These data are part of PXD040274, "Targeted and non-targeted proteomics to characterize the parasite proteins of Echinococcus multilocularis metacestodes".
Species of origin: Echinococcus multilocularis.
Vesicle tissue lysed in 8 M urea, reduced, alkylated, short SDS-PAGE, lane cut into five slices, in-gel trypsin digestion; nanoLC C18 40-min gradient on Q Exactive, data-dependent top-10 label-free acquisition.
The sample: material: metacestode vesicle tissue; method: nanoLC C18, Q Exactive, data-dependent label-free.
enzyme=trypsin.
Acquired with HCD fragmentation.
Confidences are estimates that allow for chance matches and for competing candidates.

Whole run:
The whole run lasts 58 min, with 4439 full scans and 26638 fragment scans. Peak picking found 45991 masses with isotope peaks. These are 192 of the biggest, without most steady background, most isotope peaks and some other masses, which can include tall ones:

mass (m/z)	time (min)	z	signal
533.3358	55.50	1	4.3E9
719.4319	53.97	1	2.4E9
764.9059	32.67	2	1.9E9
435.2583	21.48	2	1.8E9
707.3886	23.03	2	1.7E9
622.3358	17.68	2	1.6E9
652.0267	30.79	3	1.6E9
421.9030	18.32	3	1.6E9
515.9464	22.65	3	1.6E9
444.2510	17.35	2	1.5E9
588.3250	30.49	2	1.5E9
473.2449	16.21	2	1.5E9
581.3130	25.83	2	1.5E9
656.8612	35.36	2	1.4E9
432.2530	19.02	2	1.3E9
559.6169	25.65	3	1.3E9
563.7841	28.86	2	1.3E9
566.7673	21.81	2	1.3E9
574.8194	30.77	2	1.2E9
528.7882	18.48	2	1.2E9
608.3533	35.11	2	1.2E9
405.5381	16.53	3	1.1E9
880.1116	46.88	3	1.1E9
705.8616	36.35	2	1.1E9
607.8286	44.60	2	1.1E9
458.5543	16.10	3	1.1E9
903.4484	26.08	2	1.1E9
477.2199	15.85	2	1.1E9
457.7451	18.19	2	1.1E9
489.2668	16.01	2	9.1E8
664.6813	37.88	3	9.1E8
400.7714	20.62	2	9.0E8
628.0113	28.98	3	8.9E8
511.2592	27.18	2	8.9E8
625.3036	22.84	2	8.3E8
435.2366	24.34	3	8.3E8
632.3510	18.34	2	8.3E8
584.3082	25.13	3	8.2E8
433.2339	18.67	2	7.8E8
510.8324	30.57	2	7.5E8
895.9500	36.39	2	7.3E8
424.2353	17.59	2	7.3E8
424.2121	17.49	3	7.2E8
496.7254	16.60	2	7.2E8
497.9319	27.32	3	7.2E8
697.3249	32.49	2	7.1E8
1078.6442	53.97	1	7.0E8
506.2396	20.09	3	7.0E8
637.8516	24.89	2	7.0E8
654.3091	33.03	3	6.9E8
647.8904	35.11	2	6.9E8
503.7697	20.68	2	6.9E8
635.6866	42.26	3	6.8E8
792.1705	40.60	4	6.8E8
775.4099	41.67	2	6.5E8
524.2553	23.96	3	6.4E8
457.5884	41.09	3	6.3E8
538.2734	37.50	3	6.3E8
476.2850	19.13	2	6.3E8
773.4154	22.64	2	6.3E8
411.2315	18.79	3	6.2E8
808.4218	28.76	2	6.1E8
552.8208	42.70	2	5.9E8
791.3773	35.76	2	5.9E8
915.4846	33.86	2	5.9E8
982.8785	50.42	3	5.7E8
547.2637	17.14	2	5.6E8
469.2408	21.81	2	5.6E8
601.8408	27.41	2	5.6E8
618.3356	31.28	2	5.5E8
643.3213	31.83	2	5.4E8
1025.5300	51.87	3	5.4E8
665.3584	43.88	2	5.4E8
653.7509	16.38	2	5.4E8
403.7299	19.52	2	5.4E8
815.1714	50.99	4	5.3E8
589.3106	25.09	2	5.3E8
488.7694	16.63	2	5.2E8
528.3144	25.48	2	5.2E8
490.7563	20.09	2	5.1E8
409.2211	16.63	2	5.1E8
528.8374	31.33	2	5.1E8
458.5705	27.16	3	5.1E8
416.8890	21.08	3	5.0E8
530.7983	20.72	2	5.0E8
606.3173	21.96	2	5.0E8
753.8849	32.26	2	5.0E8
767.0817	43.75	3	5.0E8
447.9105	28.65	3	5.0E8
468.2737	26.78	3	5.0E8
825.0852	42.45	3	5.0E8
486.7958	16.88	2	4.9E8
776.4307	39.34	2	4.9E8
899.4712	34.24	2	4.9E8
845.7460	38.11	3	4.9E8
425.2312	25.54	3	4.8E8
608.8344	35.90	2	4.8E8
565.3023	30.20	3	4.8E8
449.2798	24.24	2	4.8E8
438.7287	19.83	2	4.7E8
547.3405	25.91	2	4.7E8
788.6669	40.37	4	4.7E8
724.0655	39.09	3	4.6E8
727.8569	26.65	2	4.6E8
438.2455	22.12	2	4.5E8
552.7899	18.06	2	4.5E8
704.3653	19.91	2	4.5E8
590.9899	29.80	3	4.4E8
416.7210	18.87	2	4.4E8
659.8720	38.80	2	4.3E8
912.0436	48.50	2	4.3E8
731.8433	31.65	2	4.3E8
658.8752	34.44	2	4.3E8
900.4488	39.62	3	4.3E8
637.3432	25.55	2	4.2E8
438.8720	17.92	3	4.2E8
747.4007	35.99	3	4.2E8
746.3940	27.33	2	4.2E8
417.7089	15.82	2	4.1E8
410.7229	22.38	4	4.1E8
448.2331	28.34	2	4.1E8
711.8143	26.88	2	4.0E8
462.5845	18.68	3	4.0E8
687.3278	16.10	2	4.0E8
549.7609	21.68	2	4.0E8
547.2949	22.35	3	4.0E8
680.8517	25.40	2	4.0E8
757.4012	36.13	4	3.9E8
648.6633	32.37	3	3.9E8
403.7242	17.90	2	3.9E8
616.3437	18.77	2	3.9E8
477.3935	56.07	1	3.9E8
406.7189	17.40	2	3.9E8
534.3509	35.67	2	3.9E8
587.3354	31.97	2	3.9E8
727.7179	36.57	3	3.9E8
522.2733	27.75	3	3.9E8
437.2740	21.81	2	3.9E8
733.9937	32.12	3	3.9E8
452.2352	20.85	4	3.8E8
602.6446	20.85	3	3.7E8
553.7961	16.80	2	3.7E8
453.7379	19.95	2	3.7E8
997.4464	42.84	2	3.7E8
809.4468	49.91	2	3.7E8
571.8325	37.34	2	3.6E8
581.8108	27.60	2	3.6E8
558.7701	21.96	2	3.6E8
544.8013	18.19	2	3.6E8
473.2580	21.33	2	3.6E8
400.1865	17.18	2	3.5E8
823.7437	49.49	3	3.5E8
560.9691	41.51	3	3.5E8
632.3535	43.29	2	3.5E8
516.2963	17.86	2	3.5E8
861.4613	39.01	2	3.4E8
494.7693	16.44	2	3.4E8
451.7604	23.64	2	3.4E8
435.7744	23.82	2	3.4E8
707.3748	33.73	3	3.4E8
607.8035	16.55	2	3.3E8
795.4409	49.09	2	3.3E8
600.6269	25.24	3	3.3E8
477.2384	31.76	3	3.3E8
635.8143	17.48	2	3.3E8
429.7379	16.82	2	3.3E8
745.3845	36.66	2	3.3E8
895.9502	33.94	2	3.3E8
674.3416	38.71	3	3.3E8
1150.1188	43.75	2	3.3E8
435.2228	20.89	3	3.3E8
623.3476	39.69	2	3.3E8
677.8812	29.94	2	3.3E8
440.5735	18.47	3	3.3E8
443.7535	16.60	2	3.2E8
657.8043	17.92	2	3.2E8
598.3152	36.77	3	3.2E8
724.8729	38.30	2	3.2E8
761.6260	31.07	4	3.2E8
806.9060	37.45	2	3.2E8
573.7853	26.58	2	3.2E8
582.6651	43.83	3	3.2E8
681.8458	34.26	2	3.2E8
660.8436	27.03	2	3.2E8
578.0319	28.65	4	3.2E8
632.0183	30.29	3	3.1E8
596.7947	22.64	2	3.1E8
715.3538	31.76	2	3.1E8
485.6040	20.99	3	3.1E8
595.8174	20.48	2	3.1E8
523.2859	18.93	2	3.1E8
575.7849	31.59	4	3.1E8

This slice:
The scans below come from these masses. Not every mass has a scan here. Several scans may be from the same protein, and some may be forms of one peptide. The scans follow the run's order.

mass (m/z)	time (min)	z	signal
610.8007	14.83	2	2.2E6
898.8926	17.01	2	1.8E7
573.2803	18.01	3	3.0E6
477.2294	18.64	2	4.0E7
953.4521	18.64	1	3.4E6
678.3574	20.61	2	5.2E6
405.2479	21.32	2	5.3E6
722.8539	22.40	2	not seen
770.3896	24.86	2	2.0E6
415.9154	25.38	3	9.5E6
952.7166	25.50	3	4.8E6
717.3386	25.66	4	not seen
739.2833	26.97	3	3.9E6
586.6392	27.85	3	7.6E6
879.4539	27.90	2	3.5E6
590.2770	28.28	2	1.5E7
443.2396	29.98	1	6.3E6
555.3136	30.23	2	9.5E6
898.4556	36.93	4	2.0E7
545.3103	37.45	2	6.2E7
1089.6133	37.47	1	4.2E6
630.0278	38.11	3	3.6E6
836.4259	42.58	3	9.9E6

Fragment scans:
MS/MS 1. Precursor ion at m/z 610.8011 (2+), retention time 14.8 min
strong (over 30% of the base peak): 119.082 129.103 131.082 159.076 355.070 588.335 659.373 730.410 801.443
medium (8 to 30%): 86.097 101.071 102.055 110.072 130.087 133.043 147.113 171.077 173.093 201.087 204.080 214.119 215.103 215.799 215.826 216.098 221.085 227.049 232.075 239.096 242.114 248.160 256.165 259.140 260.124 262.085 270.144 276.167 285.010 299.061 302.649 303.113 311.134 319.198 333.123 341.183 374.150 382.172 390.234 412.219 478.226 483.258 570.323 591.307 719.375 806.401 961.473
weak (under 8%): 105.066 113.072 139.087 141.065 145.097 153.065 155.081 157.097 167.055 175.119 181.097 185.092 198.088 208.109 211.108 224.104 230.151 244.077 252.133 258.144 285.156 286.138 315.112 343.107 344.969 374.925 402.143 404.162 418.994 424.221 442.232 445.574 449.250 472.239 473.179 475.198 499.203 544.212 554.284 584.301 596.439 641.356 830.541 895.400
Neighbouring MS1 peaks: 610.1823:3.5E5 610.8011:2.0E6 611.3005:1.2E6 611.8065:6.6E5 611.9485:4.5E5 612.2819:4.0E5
Putative peptide: SATC(cam)AAAPTAATK - 99%
Assignments: y1-H2O 129.103, y1-NH3 130.087, a2 131.082, imm C(cam) 133.043, b2-H2O 141.065, y1 147.113, b2 159.076, AAA internal 214.119, y2-H2O 230.151, b3-H2O 242.114, y2 248.160, APT-H2O internal 252.133, b3 260.124, APT internal 270.144, C(cam)AA internal 303.113, ATC(cam)-H2O internal 315.112, y3 319.198, ATC(cam) internal 333.123, AAPT internal 341.183, C(cam)AAA internal 374.150, y4 390.234, b4-H2O 402.143, ATC(cam)A internal 404.162, PTAAT internal 442.232, y10-H2O++ 472.239, b5-H2O 473.179, y6-H2O 570.323, y6 588.335, y7-H2O 641.356, y7 659.373, y8 730.410, y9 801.443, y10 961.473

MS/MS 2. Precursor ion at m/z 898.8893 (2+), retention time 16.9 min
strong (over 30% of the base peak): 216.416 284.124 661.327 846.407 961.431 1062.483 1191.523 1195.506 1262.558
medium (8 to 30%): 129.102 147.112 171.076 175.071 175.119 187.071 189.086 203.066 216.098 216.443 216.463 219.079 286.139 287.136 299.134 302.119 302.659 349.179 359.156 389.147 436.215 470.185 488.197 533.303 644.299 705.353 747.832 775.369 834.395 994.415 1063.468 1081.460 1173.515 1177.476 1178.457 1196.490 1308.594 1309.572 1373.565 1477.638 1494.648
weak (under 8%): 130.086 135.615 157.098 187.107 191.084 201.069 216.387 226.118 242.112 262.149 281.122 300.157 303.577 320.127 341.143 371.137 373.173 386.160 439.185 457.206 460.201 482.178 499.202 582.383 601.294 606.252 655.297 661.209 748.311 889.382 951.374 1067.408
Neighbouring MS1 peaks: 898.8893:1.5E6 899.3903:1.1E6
Putative peptide: MSTSQAETDANPQSSSR - 99%
Assignments: ST-H2O internal 171.076, SS internal 175.071, y1 175.119, DA internal 187.071, ST internal 189.086, a2 191.084, b2-H2O 201.069, SQ internal 216.098, b2 219.079, PQ internal 226.118, y2 262.149, SQA internal 287.136, b3-H2O 302.119, b3 320.127, y3 349.179, b4-H2O 389.147, y4 436.215, b6 606.252, y6-NH3 644.299, y6 661.327, y7 775.369, y8 846.407, b9 951.374, y9 961.431, y10 1062.483, y11-H2O 1173.515, y11 1191.523, y12 1262.558, y14 1477.638
Probable co-eluting peptide: DSVGEINSC(cam)EGDRTEK (2+, m/z 898.39): y1 147.112, b2 203.066, b4 359.156, b5 488.197, y4 533.303, y6 705.353, y7 834.395, y9 1081.460, y10 1195.506, y13 1494.648

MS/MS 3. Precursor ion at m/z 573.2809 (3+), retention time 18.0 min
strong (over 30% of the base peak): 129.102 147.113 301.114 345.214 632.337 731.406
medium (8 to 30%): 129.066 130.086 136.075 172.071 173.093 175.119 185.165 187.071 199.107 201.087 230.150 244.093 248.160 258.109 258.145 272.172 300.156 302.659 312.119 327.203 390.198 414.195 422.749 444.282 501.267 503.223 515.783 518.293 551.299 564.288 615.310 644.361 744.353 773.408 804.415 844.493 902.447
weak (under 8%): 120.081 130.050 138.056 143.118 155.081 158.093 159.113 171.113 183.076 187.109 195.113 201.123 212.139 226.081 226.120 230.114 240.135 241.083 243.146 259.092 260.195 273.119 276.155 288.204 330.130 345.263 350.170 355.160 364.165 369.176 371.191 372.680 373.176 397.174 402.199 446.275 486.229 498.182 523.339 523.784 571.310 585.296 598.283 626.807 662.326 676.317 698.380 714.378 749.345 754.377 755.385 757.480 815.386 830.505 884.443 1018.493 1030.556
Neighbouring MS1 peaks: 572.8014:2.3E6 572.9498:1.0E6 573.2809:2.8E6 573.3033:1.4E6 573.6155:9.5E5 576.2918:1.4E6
Putative peptide: TKGDVNEAEEAEVPTK as its M+1 isotope - 99%
Assignments: y1-H2O 129.102, y1-NH3 130.086, y1 147.113, b2-H2O 212.139, b2 230.150, y2 248.160, AEV internal 300.156, EAE-H2O internal 312.119, y3-H2O 327.203, EAE internal 330.130, y3 345.214, b7-NH3++ 364.165, b7++ 372.680, b4 402.199, VNEA internal 414.195, y4 444.282, b5 501.267, b6-NH3 598.283, b6 615.310, y6 644.361, b7 744.353, y7 773.408, b8 815.386, y8-H2O 884.443, y8 902.447

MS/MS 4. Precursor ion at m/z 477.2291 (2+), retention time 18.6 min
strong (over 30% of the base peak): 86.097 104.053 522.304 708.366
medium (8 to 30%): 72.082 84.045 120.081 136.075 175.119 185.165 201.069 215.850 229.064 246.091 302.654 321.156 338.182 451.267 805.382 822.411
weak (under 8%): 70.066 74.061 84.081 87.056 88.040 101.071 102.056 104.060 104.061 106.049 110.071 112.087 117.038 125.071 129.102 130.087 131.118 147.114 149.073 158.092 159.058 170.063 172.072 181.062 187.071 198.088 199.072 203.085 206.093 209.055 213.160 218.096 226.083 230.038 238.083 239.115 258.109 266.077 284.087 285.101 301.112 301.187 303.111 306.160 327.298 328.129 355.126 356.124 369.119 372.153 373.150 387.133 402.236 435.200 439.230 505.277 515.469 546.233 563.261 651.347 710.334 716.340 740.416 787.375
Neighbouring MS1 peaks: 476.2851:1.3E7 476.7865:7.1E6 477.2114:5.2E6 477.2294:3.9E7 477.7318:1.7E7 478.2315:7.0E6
Putative peptide: MNGEAIYR - 99%
Assignments: imm E-H2O 84.045, imm L/I 86.097, imm N 87.056, imm E 102.056, imm M 104.053, imm R-NH3 112.087, imm Y 136.075, y1-NH3 158.092, NG internal 172.072, y1 175.119, GE internal 187.071, a2 218.096, b2-NH3 229.064, b2 246.091, GEA internal 258.109, b3-H2O 285.101, NGE internal 301.112, b3 303.111, y2-NH3 321.156, y2 338.182, NGEA internal 372.153, y3 451.267, y4-NH3 505.277, y4 522.304, y5 651.347, y6 708.366, y7-NH3 805.382, y7 822.411

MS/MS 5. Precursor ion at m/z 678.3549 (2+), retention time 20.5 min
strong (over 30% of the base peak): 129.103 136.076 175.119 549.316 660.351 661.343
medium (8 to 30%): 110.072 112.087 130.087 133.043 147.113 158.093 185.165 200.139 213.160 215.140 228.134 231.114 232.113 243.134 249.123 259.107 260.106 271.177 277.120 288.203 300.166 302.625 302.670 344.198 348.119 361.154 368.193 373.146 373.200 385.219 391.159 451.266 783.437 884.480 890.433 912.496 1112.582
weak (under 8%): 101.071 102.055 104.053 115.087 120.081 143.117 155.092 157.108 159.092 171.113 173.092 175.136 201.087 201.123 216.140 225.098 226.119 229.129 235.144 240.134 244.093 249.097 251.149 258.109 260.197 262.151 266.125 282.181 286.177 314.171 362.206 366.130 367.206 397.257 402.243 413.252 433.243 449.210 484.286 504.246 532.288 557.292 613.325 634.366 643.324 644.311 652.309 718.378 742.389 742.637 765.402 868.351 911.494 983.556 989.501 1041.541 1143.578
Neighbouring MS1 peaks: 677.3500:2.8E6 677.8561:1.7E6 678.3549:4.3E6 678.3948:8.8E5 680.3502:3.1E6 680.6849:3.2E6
Putative peptide: LEAEGLQESHLK as its M+2 isotope - 80%
Assignments: imm Q 101.071, imm E 102.055, imm H 110.072, y1-H2O 129.103, y1-NH3 130.087, y1 147.113, a2 215.140, b2 243.134, y2 260.197, a3 286.177, b3 314.171, y3 397.257, y4 484.286, b6 613.325, y8 911.494, y8 isotope 912.496

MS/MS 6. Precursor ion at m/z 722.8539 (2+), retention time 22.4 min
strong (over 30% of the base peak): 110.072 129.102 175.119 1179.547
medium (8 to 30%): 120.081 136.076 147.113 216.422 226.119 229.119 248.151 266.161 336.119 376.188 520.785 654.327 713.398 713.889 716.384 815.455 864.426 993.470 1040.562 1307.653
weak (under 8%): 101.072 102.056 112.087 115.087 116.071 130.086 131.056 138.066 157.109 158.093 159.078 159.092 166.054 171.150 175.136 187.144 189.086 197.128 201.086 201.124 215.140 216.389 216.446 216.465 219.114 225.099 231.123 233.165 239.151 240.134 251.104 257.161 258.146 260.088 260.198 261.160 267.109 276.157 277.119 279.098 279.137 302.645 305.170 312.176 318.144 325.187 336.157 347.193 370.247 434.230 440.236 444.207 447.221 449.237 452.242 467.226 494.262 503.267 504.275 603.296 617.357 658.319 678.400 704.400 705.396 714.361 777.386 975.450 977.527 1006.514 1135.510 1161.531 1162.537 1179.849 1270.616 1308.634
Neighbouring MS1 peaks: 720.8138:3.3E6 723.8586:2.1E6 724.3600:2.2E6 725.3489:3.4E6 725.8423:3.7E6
Putative peptide: HKWESC(cam)ITLDR - 99%
Assignments: imm E 102.056, imm H 110.072, imm R-NH3 112.087, y1-H2O 157.109, y1-NH3 158.093, imm W 159.092, y1 175.119, IT-CO internal 187.144, IT-H2O internal 197.128, LD-CO internal 201.124, IT internal 215.140, LD internal 229.119, b2-H2O 248.151, b2 266.161, b3-H2O 434.230, b3 452.242, y4 504.275, y5 617.357, y10++ 654.327, y6 777.386, y7 864.426, y8-H2O 975.450, y8 993.470, y9-H2O 1161.531, y9-H2O isotope 1162.537, y9 1179.547, y10 1307.653

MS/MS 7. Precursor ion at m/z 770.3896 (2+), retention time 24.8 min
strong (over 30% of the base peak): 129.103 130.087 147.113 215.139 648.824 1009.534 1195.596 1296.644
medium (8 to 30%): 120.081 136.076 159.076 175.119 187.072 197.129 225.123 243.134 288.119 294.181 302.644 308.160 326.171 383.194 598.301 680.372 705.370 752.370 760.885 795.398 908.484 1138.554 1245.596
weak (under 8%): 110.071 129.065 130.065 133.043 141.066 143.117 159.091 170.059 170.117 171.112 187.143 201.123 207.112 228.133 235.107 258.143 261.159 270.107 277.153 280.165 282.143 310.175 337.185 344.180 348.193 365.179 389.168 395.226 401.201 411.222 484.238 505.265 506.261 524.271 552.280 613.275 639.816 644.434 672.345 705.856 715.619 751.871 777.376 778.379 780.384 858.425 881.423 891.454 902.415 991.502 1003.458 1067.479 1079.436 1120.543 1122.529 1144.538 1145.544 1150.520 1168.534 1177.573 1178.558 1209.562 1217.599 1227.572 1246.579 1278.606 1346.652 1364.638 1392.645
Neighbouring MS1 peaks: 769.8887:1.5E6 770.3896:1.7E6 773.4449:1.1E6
Putative peptide: ELTGETLDRETFK as its M+1 isotope - 99%
Assignments: imm F 120.081, y1-H2O 129.103, y1-NH3 130.087, TG-H2O internal 141.066, y1 147.113, TG internal 159.076, GE internal 187.072, a2 215.139, b2-H2O 225.123, b2 243.134, TGE-H2O internal 270.107, y2-NH3 277.153, TGE internal 288.119, y2 294.181, b3-H2O 326.171, b3 344.180, b4-H2O 383.194, TGET internal 389.168, y3 395.226, b4 401.201, y8++ 505.265, y4-H2O 506.261, y4 524.271, y10++ 598.301, b6-H2O 613.275, y11-H2O++ 639.816, y11++ 648.824, y5 680.372, y12++ 705.370, precursor-H2O++ 760.885, y6-NH3 778.379, y6 795.398, y7-NH3 891.454, y7 908.484, y8 1009.534, b10 1144.538, b10 isotope 1145.544, y10-H2O 1177.573, y10-NH3 1178.558, y10 1195.596, a11 1217.599, b11-H2O 1227.572, b11 1245.596, y11 1296.644

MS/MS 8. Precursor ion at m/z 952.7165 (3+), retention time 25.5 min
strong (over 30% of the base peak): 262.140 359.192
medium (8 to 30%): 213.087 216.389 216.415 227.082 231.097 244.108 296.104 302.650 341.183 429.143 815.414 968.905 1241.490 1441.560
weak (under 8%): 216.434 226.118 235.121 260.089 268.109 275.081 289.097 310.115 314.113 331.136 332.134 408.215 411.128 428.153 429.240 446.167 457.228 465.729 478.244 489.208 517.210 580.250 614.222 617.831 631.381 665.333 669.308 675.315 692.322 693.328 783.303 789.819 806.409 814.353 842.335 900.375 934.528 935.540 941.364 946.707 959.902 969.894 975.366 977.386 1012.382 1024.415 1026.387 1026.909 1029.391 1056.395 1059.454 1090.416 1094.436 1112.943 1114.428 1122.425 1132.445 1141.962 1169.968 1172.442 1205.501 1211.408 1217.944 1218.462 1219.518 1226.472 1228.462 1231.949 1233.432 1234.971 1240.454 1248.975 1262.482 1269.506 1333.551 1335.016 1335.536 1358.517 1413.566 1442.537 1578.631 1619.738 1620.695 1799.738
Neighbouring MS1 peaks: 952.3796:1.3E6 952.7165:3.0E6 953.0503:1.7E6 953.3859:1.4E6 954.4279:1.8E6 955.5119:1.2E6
Putative peptide: WGSDANC(cam)QHGDFFNC(cam)EDRYHPDK as its M+1 isotope - 99%
Assignments: PD internal 213.087, HP internal 235.121, b2 244.108, GSD internal 260.089, y2 262.140, NC(cam) internal 275.081, C(cam)Q internal 289.097, HGD internal 310.115, b3 331.136, y3-H2O 341.183, y3 359.192, y6++ 408.215, b4-H2O 428.153, b4 446.167, RYH internal 457.228, y7++ 465.729, y4-H2O 478.244, a5 489.208, b5 517.210, b6-NH3 614.222, y12++ 814.353, y6 815.414, y20+++ 842.335, y14++ 900.375, precursor-NH3+++ 946.707, y15-H2O++ 959.902, y15++ 968.905, y16-NH3++ 1024.415, b9 1056.395, b18-NH3++ 1090.416, y17++ 1112.943, y18++ 1169.968, y19++ 1205.501, b11-NH3 1211.408, y9 1219.518, b11 1228.462, b20-NH3++ 1240.454, b20++ 1248.975, y10 1333.551, y22++ 1335.016, y14 1799.738

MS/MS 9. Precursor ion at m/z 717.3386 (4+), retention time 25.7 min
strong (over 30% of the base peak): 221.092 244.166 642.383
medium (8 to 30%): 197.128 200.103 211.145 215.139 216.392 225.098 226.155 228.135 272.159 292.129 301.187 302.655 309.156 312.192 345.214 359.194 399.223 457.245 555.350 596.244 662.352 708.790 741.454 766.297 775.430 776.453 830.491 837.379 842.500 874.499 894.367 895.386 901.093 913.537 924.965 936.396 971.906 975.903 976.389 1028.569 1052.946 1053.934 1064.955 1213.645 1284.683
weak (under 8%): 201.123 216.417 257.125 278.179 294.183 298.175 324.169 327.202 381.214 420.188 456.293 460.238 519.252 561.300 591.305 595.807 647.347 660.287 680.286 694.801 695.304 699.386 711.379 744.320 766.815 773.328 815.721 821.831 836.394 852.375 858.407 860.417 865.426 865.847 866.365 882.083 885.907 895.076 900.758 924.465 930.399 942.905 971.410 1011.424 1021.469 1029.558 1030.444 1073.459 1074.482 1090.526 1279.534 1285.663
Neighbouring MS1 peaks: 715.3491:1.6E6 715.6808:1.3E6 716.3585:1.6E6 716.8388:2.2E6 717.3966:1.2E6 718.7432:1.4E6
Putative peptide: YGAQC(cam)SRPGC(cam)AFSHAGQDATVSPLTPK as its M+3 isotope - 99%
Assignments: b2 221.092, y2-H2O 226.155, y2 244.166, GAQ internal 257.125, ATV internal 272.159, y5++ 278.179, b3 292.129, PLT-H2O internal 294.183, SPL internal 298.175, PLT internal 312.192, y3-H2O 327.202, y3 345.214, ATVS internal 359.194, SPLT internal 399.223, b4 420.188, y5 555.350, b11-NH3++ 596.244, y6 642.383, y14++ 711.379, y7 741.454, y8 842.500, y26+++ 900.758, y26+++ isotope 901.093, y9 913.537, b18++ 975.903, b19++ 1011.424, y10 1028.569, b20-H2O++ 1052.946, y21-NH3++ 1090.526, y12 1213.645, y13 1284.683

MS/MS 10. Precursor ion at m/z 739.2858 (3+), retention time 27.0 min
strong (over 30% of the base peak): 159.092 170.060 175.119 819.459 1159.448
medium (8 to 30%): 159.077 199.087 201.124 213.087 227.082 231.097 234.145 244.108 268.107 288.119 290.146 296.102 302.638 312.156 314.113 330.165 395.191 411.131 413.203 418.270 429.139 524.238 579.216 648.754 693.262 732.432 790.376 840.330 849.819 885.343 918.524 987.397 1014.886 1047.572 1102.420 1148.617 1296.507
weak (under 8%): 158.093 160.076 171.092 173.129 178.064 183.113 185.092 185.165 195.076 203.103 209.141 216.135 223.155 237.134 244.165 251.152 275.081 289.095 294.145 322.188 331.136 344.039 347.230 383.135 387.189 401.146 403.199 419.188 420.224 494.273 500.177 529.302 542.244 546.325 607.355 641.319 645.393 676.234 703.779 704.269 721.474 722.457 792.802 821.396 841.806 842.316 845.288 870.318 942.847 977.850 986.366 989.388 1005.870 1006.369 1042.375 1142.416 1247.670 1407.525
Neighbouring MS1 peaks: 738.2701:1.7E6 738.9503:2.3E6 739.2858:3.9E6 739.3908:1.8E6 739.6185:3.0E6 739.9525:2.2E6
Putative peptide: WGSDANC(cam)QHGDFFNC(cam)EDR as its M+1 isotope - 99%
Assignments: y1-NH3 158.093, imm W 159.092, y1 175.119, b2 244.108, y2 290.146, b3 331.136, y3 419.188, y4 579.216, y10++ 648.754, y5-NH3 676.234, y5 693.262, y11-H2O++ 703.779, y11-NH3++ 704.269, y12++ 792.802, y6 840.330, y13++ 849.819, y14++ 885.343, y15++ 942.847, y16-NH3++ 977.850, y16++ 986.366, y7 987.397, y17-H2O++ 1005.870, y17-NH3++ 1006.369, y17++ 1014.886, y8 1102.420, y9-NH3 1142.416, y9 1159.448, y10 1296.507, y11-NH3 1407.525

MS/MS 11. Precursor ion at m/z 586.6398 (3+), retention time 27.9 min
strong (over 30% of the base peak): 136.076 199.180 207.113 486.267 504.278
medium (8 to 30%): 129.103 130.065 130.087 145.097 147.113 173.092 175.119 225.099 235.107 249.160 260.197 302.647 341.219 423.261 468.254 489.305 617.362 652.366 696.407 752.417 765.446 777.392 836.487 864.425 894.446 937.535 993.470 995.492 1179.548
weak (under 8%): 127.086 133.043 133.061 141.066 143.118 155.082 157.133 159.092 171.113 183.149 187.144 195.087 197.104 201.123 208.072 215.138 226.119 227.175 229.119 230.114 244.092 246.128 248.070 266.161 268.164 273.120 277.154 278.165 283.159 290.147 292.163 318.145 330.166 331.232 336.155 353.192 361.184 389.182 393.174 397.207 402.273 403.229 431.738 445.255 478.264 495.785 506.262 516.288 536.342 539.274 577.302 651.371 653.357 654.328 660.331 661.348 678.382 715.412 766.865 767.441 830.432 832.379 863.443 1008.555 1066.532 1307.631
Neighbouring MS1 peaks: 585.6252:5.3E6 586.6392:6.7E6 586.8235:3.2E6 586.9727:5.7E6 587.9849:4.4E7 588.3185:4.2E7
Compared with scan 6, this peptide measures about 313.20 Da heavier. Shared peaks include scan 6's y4, y5, y6, y7, y8, y9, y10 and y10++. Shifted by that mass: scan 6's b3 to 765.446 (b6 here).
Putative peptide: LLSHKWESC(cam)ITLDR - 99%
Assignments: imm C(cam) 133.043, imm W 159.092, y1 175.119, a2 199.180, b2 227.175, y2-NH3 273.120, y2 290.147, TLD internal 330.166, SHK internal 353.192, y3 403.229, y4-H2O 486.267, y4 504.278, SHKW internal 539.274, y5 617.362, y10++ 654.328, b6 765.446, y6 777.392, y7 864.425, y8 993.470, y9 1179.548, y10 1307.631

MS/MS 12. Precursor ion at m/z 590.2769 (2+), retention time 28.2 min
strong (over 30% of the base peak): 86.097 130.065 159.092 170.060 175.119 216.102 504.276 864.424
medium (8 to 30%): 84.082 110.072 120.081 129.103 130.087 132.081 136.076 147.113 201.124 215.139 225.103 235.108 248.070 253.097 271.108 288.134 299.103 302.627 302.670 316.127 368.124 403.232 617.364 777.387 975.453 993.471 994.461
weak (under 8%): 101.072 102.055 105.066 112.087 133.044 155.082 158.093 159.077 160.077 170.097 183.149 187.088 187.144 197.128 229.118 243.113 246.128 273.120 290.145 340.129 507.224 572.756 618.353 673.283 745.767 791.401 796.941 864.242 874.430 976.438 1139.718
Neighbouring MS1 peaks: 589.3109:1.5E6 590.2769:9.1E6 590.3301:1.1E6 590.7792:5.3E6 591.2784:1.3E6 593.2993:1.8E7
Compared with scan 6, this peptide measures about 265.15 Da lighter. Shared peaks include that scan's y1, y4, y5, y6, y7 and y8.
Putative peptide: WESC(cam)ITLDR - 99%
Assignments: imm L/I 86.097, imm E 102.055, imm R-NH3 112.087, imm C(cam) 133.044, y1-NH3 158.093, imm W 159.092, y1 175.119, IT-CO internal 187.144, IT-H2O internal 197.128, LD-CO internal 201.124, IT internal 215.139, LD internal 229.118, SC(cam) internal 248.070, y2-NH3 273.120, a2 288.134, y2 290.145, b2 316.127, y3 403.232, y4 504.276, y5 617.364, y6 777.387, y7 864.424, y8-H2O 975.453, y8-NH3 976.438, y8 993.471

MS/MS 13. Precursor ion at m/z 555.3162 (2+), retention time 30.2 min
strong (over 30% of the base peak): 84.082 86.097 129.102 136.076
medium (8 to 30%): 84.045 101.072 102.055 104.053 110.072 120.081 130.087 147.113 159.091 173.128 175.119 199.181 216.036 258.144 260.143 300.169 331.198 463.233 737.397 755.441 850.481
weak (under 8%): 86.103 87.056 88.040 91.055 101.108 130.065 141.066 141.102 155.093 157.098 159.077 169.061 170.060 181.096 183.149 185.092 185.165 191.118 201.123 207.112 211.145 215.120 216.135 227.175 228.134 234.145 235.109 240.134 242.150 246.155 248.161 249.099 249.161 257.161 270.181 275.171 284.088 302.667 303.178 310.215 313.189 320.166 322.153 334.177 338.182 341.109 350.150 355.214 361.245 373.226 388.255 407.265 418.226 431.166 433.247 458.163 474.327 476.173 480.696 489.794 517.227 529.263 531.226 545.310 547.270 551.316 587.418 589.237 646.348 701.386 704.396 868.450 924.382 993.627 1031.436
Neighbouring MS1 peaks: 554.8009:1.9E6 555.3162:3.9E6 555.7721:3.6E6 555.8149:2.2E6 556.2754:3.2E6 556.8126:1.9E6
Putative peptide: MKLWYLQK - 90%
Assignments: imm Q-NH3 84.045, imm K-NH3 84.082, imm L/I 86.097, imm Q 101.072, imm K 101.108, imm M 104.053, y1-H2O 129.102, y1-NH3 130.087, imm Y 136.076, y1 147.113, imm W 159.091, y2-H2O 257.161, y2-NH3 258.144, b2 260.143, y2 275.171, b3-H2O 355.214, b3 373.226, y3 388.255, b6++ 418.226, LWY internal 463.233, y7++ 489.794, y4 551.316, y5 737.397, y6 850.481

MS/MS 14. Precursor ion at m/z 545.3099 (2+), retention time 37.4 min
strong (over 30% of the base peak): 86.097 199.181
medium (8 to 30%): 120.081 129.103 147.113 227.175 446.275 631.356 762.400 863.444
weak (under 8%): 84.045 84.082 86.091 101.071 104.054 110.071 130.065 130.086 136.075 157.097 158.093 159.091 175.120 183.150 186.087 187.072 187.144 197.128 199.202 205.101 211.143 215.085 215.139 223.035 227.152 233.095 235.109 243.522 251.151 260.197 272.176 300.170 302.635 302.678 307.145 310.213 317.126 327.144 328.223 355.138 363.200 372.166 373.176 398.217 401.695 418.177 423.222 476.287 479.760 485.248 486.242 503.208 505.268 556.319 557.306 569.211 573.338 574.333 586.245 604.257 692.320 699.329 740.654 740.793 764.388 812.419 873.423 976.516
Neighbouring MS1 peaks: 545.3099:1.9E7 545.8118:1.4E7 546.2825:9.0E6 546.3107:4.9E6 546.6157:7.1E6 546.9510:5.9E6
Putative peptide: LLTMGQWLK - 99%
Assignments: imm Q-NH3 84.045, imm K-NH3 84.082, imm L/I 86.097, imm Q 101.071, imm M 104.054, y1-H2O 129.103, y1-NH3 130.086, y1 147.113, GQ-CO internal 158.093, imm W 159.091, GQ internal 186.087, LT-CO internal 187.144, LT-H2O internal 197.128, a2 199.181, TM-CO internal 205.101, TM-H2O internal 215.085, LT internal 215.139, b2 227.175, TM internal 233.095, y2 260.197, WL-CO internal 272.176, WL internal 300.170, b3-H2O 310.213, MGQ internal 317.126, b3 328.223, GQW internal 372.166, TMGQ internal 418.177, y7-H2O++ 423.222, y3 446.275, y8-H2O++ 479.760, GQWL internal 485.248, MGQW internal 503.208, y4-NH3 557.306, y4 574.333, y5 631.356, y6 762.400, b7-H2O 812.419, y7 863.444

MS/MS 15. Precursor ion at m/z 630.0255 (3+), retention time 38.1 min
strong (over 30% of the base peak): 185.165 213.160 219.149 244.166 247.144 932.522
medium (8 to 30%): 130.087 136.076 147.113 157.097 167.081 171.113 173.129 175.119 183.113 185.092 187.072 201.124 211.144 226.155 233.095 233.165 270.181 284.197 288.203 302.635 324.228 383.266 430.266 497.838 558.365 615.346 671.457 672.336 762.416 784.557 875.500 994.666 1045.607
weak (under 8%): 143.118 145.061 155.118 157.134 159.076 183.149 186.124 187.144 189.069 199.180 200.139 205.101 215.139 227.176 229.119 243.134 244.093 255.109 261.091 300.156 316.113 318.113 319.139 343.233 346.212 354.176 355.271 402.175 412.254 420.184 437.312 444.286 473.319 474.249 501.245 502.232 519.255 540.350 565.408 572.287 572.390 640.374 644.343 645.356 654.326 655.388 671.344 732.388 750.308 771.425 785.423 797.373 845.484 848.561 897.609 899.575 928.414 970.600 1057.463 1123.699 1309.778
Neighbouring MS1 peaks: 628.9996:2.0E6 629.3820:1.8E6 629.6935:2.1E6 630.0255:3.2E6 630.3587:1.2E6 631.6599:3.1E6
Putative peptide: FVVTMGEEPLLLKPSVK as its M+1 isotope - 99%
Assignments: y1-NH3 130.087, y1 147.113, a2 219.149, b2 247.144, GEE internal 316.113, MGE internal 318.113, PLL internal 324.228, b3 346.212, LLK internal 355.271, y4-H2O 412.254, y4 430.266, PLLL internal 437.312, y9++ 497.838, y5-H2O 540.350, y5 558.365, PLLLK internal 565.408, y12++ 655.388, y6 671.457, y14-H2O++ 762.416, y14++ 771.425, y8 897.609, y9 994.666, y10 1123.699, y12 1309.778

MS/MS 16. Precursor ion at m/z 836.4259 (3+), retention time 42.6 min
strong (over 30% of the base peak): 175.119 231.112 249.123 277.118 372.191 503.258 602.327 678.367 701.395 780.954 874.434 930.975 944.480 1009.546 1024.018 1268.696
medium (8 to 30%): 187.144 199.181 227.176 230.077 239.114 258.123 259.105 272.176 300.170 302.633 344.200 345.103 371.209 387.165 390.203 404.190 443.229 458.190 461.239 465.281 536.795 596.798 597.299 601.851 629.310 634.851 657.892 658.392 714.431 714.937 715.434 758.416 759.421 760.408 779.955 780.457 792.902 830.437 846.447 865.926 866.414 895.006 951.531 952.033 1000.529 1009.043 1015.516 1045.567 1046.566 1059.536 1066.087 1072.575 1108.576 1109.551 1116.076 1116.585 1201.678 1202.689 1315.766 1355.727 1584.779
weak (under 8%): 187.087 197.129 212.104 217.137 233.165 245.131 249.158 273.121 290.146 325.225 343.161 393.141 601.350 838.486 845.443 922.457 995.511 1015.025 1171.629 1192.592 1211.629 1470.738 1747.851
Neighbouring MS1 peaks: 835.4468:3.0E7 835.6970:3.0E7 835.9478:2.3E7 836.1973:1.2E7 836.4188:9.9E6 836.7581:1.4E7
Putative peptide: EFLAWLYNDSPVKNEVVVNDR - 99%
Assignments: y1 175.119, PV internal 197.129, ND internal 230.077, a2 249.123, AW internal 258.123, b2-H2O 259.105, WL-CO internal 272.176, y2-NH3 273.121, b2 277.118, y2 290.146, WL internal 300.170, PVK internal 325.225, NEV internal 343.161, LAW internal 371.209, b3-H2O 372.191, y3-NH3 387.165, b3 390.203, YND internal 393.141, y3 404.190, b4-H2O 443.229, b4 461.239, y4 503.258, y9++ 536.795, y5 602.327, b5-H2O 629.310, y11++ 634.851, y12++ 678.367, y6 701.395, b6 760.408, y14++ 792.902, y7 830.437, y15-NH3++ 865.926, y15++ 874.434, y16-NH3++ 922.457, y16++ 930.975, y8 944.480, y17++ 1024.018, y18++ 1059.536, y9 1072.575, y19++ 1116.076, y19++ isotope 1116.585, y11 1268.696, y12 1355.727, y15 1747.851

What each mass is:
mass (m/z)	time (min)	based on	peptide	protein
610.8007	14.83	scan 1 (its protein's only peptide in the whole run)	SATC(cam)AAAPTAATK	Zinc finger CCCH domain-containing protein 14 (A0A068YD64) (rests on one peptide)
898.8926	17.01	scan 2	MSTSQAETDANPQSSSR	Repressor of RNA polymerase III transcription MAF1 homolog (A0A068YC37)
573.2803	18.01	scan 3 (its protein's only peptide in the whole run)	TKGDVNEAEEAEVPTK as its M+1 isotope	Zinc finger CCCH domain-containing protein 14 (A0A068YD64) (rests on one peptide)
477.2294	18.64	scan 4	MNGEAIYR	alpha-L-fucosidase (A0A068Y6A2)
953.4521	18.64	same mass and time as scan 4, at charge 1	MNGEAIYR	alpha-L-fucosidase (A0A068Y6A2)
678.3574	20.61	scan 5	LEAEGLQESHLK as its M+2 isotope (uncertain)	Repressor of RNA polymerase III transcription MAF1 homolog (A0A068YC37), if the peptide is right
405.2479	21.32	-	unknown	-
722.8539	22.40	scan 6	HKWESC(cam)ITLDR	alpha-L-fucosidase (A0A068Y6A2)
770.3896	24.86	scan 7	ELTGETLDRETFK as its M+1 isotope	Repressor of RNA polymerase III transcription MAF1 homolog (A0A068YC37)
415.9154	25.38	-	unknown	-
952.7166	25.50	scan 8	WGSDANC(cam)QHGDFFNC(cam)EDRYHPDK as its M+1 isotope	alpha-L-fucosidase (A0A068Y6A2)
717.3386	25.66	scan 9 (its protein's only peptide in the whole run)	YGAQC(cam)SRPGC(cam)AFSHAGQDATVSPLTPK as its M+3 isotope	Zinc finger CCCH domain-containing protein 14 (A0A068YD64) (rests on one peptide)
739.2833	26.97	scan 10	WGSDANC(cam)QHGDFFNC(cam)EDR as its M+1 isotope	alpha-L-fucosidase (A0A068Y6A2)
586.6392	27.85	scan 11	LLSHKWESC(cam)ITLDR	alpha-L-fucosidase (A0A068Y6A2)
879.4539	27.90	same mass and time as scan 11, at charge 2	LLSHKWESC(cam)ITLDR	alpha-L-fucosidase (A0A068Y6A2)
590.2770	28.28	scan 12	WESC(cam)ITLDR	alpha-L-fucosidase (A0A068Y6A2)
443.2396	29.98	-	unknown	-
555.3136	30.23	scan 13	MKLWYLQK	alpha-L-fucosidase (A0A068Y6A2)
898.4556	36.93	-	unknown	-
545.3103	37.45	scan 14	LLTMGQWLK	alpha-L-fucosidase (A0A068Y6A2)
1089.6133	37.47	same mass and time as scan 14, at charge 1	LLTMGQWLK	alpha-L-fucosidase (A0A068Y6A2)
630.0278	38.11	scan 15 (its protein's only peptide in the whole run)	FVVTMGEEPLLLKPSVK as its M+1 isotope	Zinc finger CCCH domain-containing protein 14 (A0A068YD64) (rests on one peptide)
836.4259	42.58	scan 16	EFLAWLYNDSPVKNEVVVNDR	alpha-L-fucosidase (A0A068Y6A2)

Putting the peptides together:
- Scans 1, 3, 9 and 15: 4 peptides of Zinc finger CCCH domain-containing protein 14 (EmuJ_000772600, A0A068YD64). These scans cover residues 296-311, 315-331, 467-493 and 565-577 of its 608 residues.
- Scans 2 and 7: 2 peptides of Repressor of RNA polymerase III transcription MAF1 homolog (EmuJ_001006000, A0A068YC37). These scans cover residues 74-103 of its 260 residues. Scan 5 may belong here too.
- Scans 4, 6, 8, 10, 11, 12, 13, 14 and 16: 9 peptides of alpha-L-fucosidase (A0A068Y6A2). These scans cover residues 235-292, 346-362 and 375-382 of its 469 residues.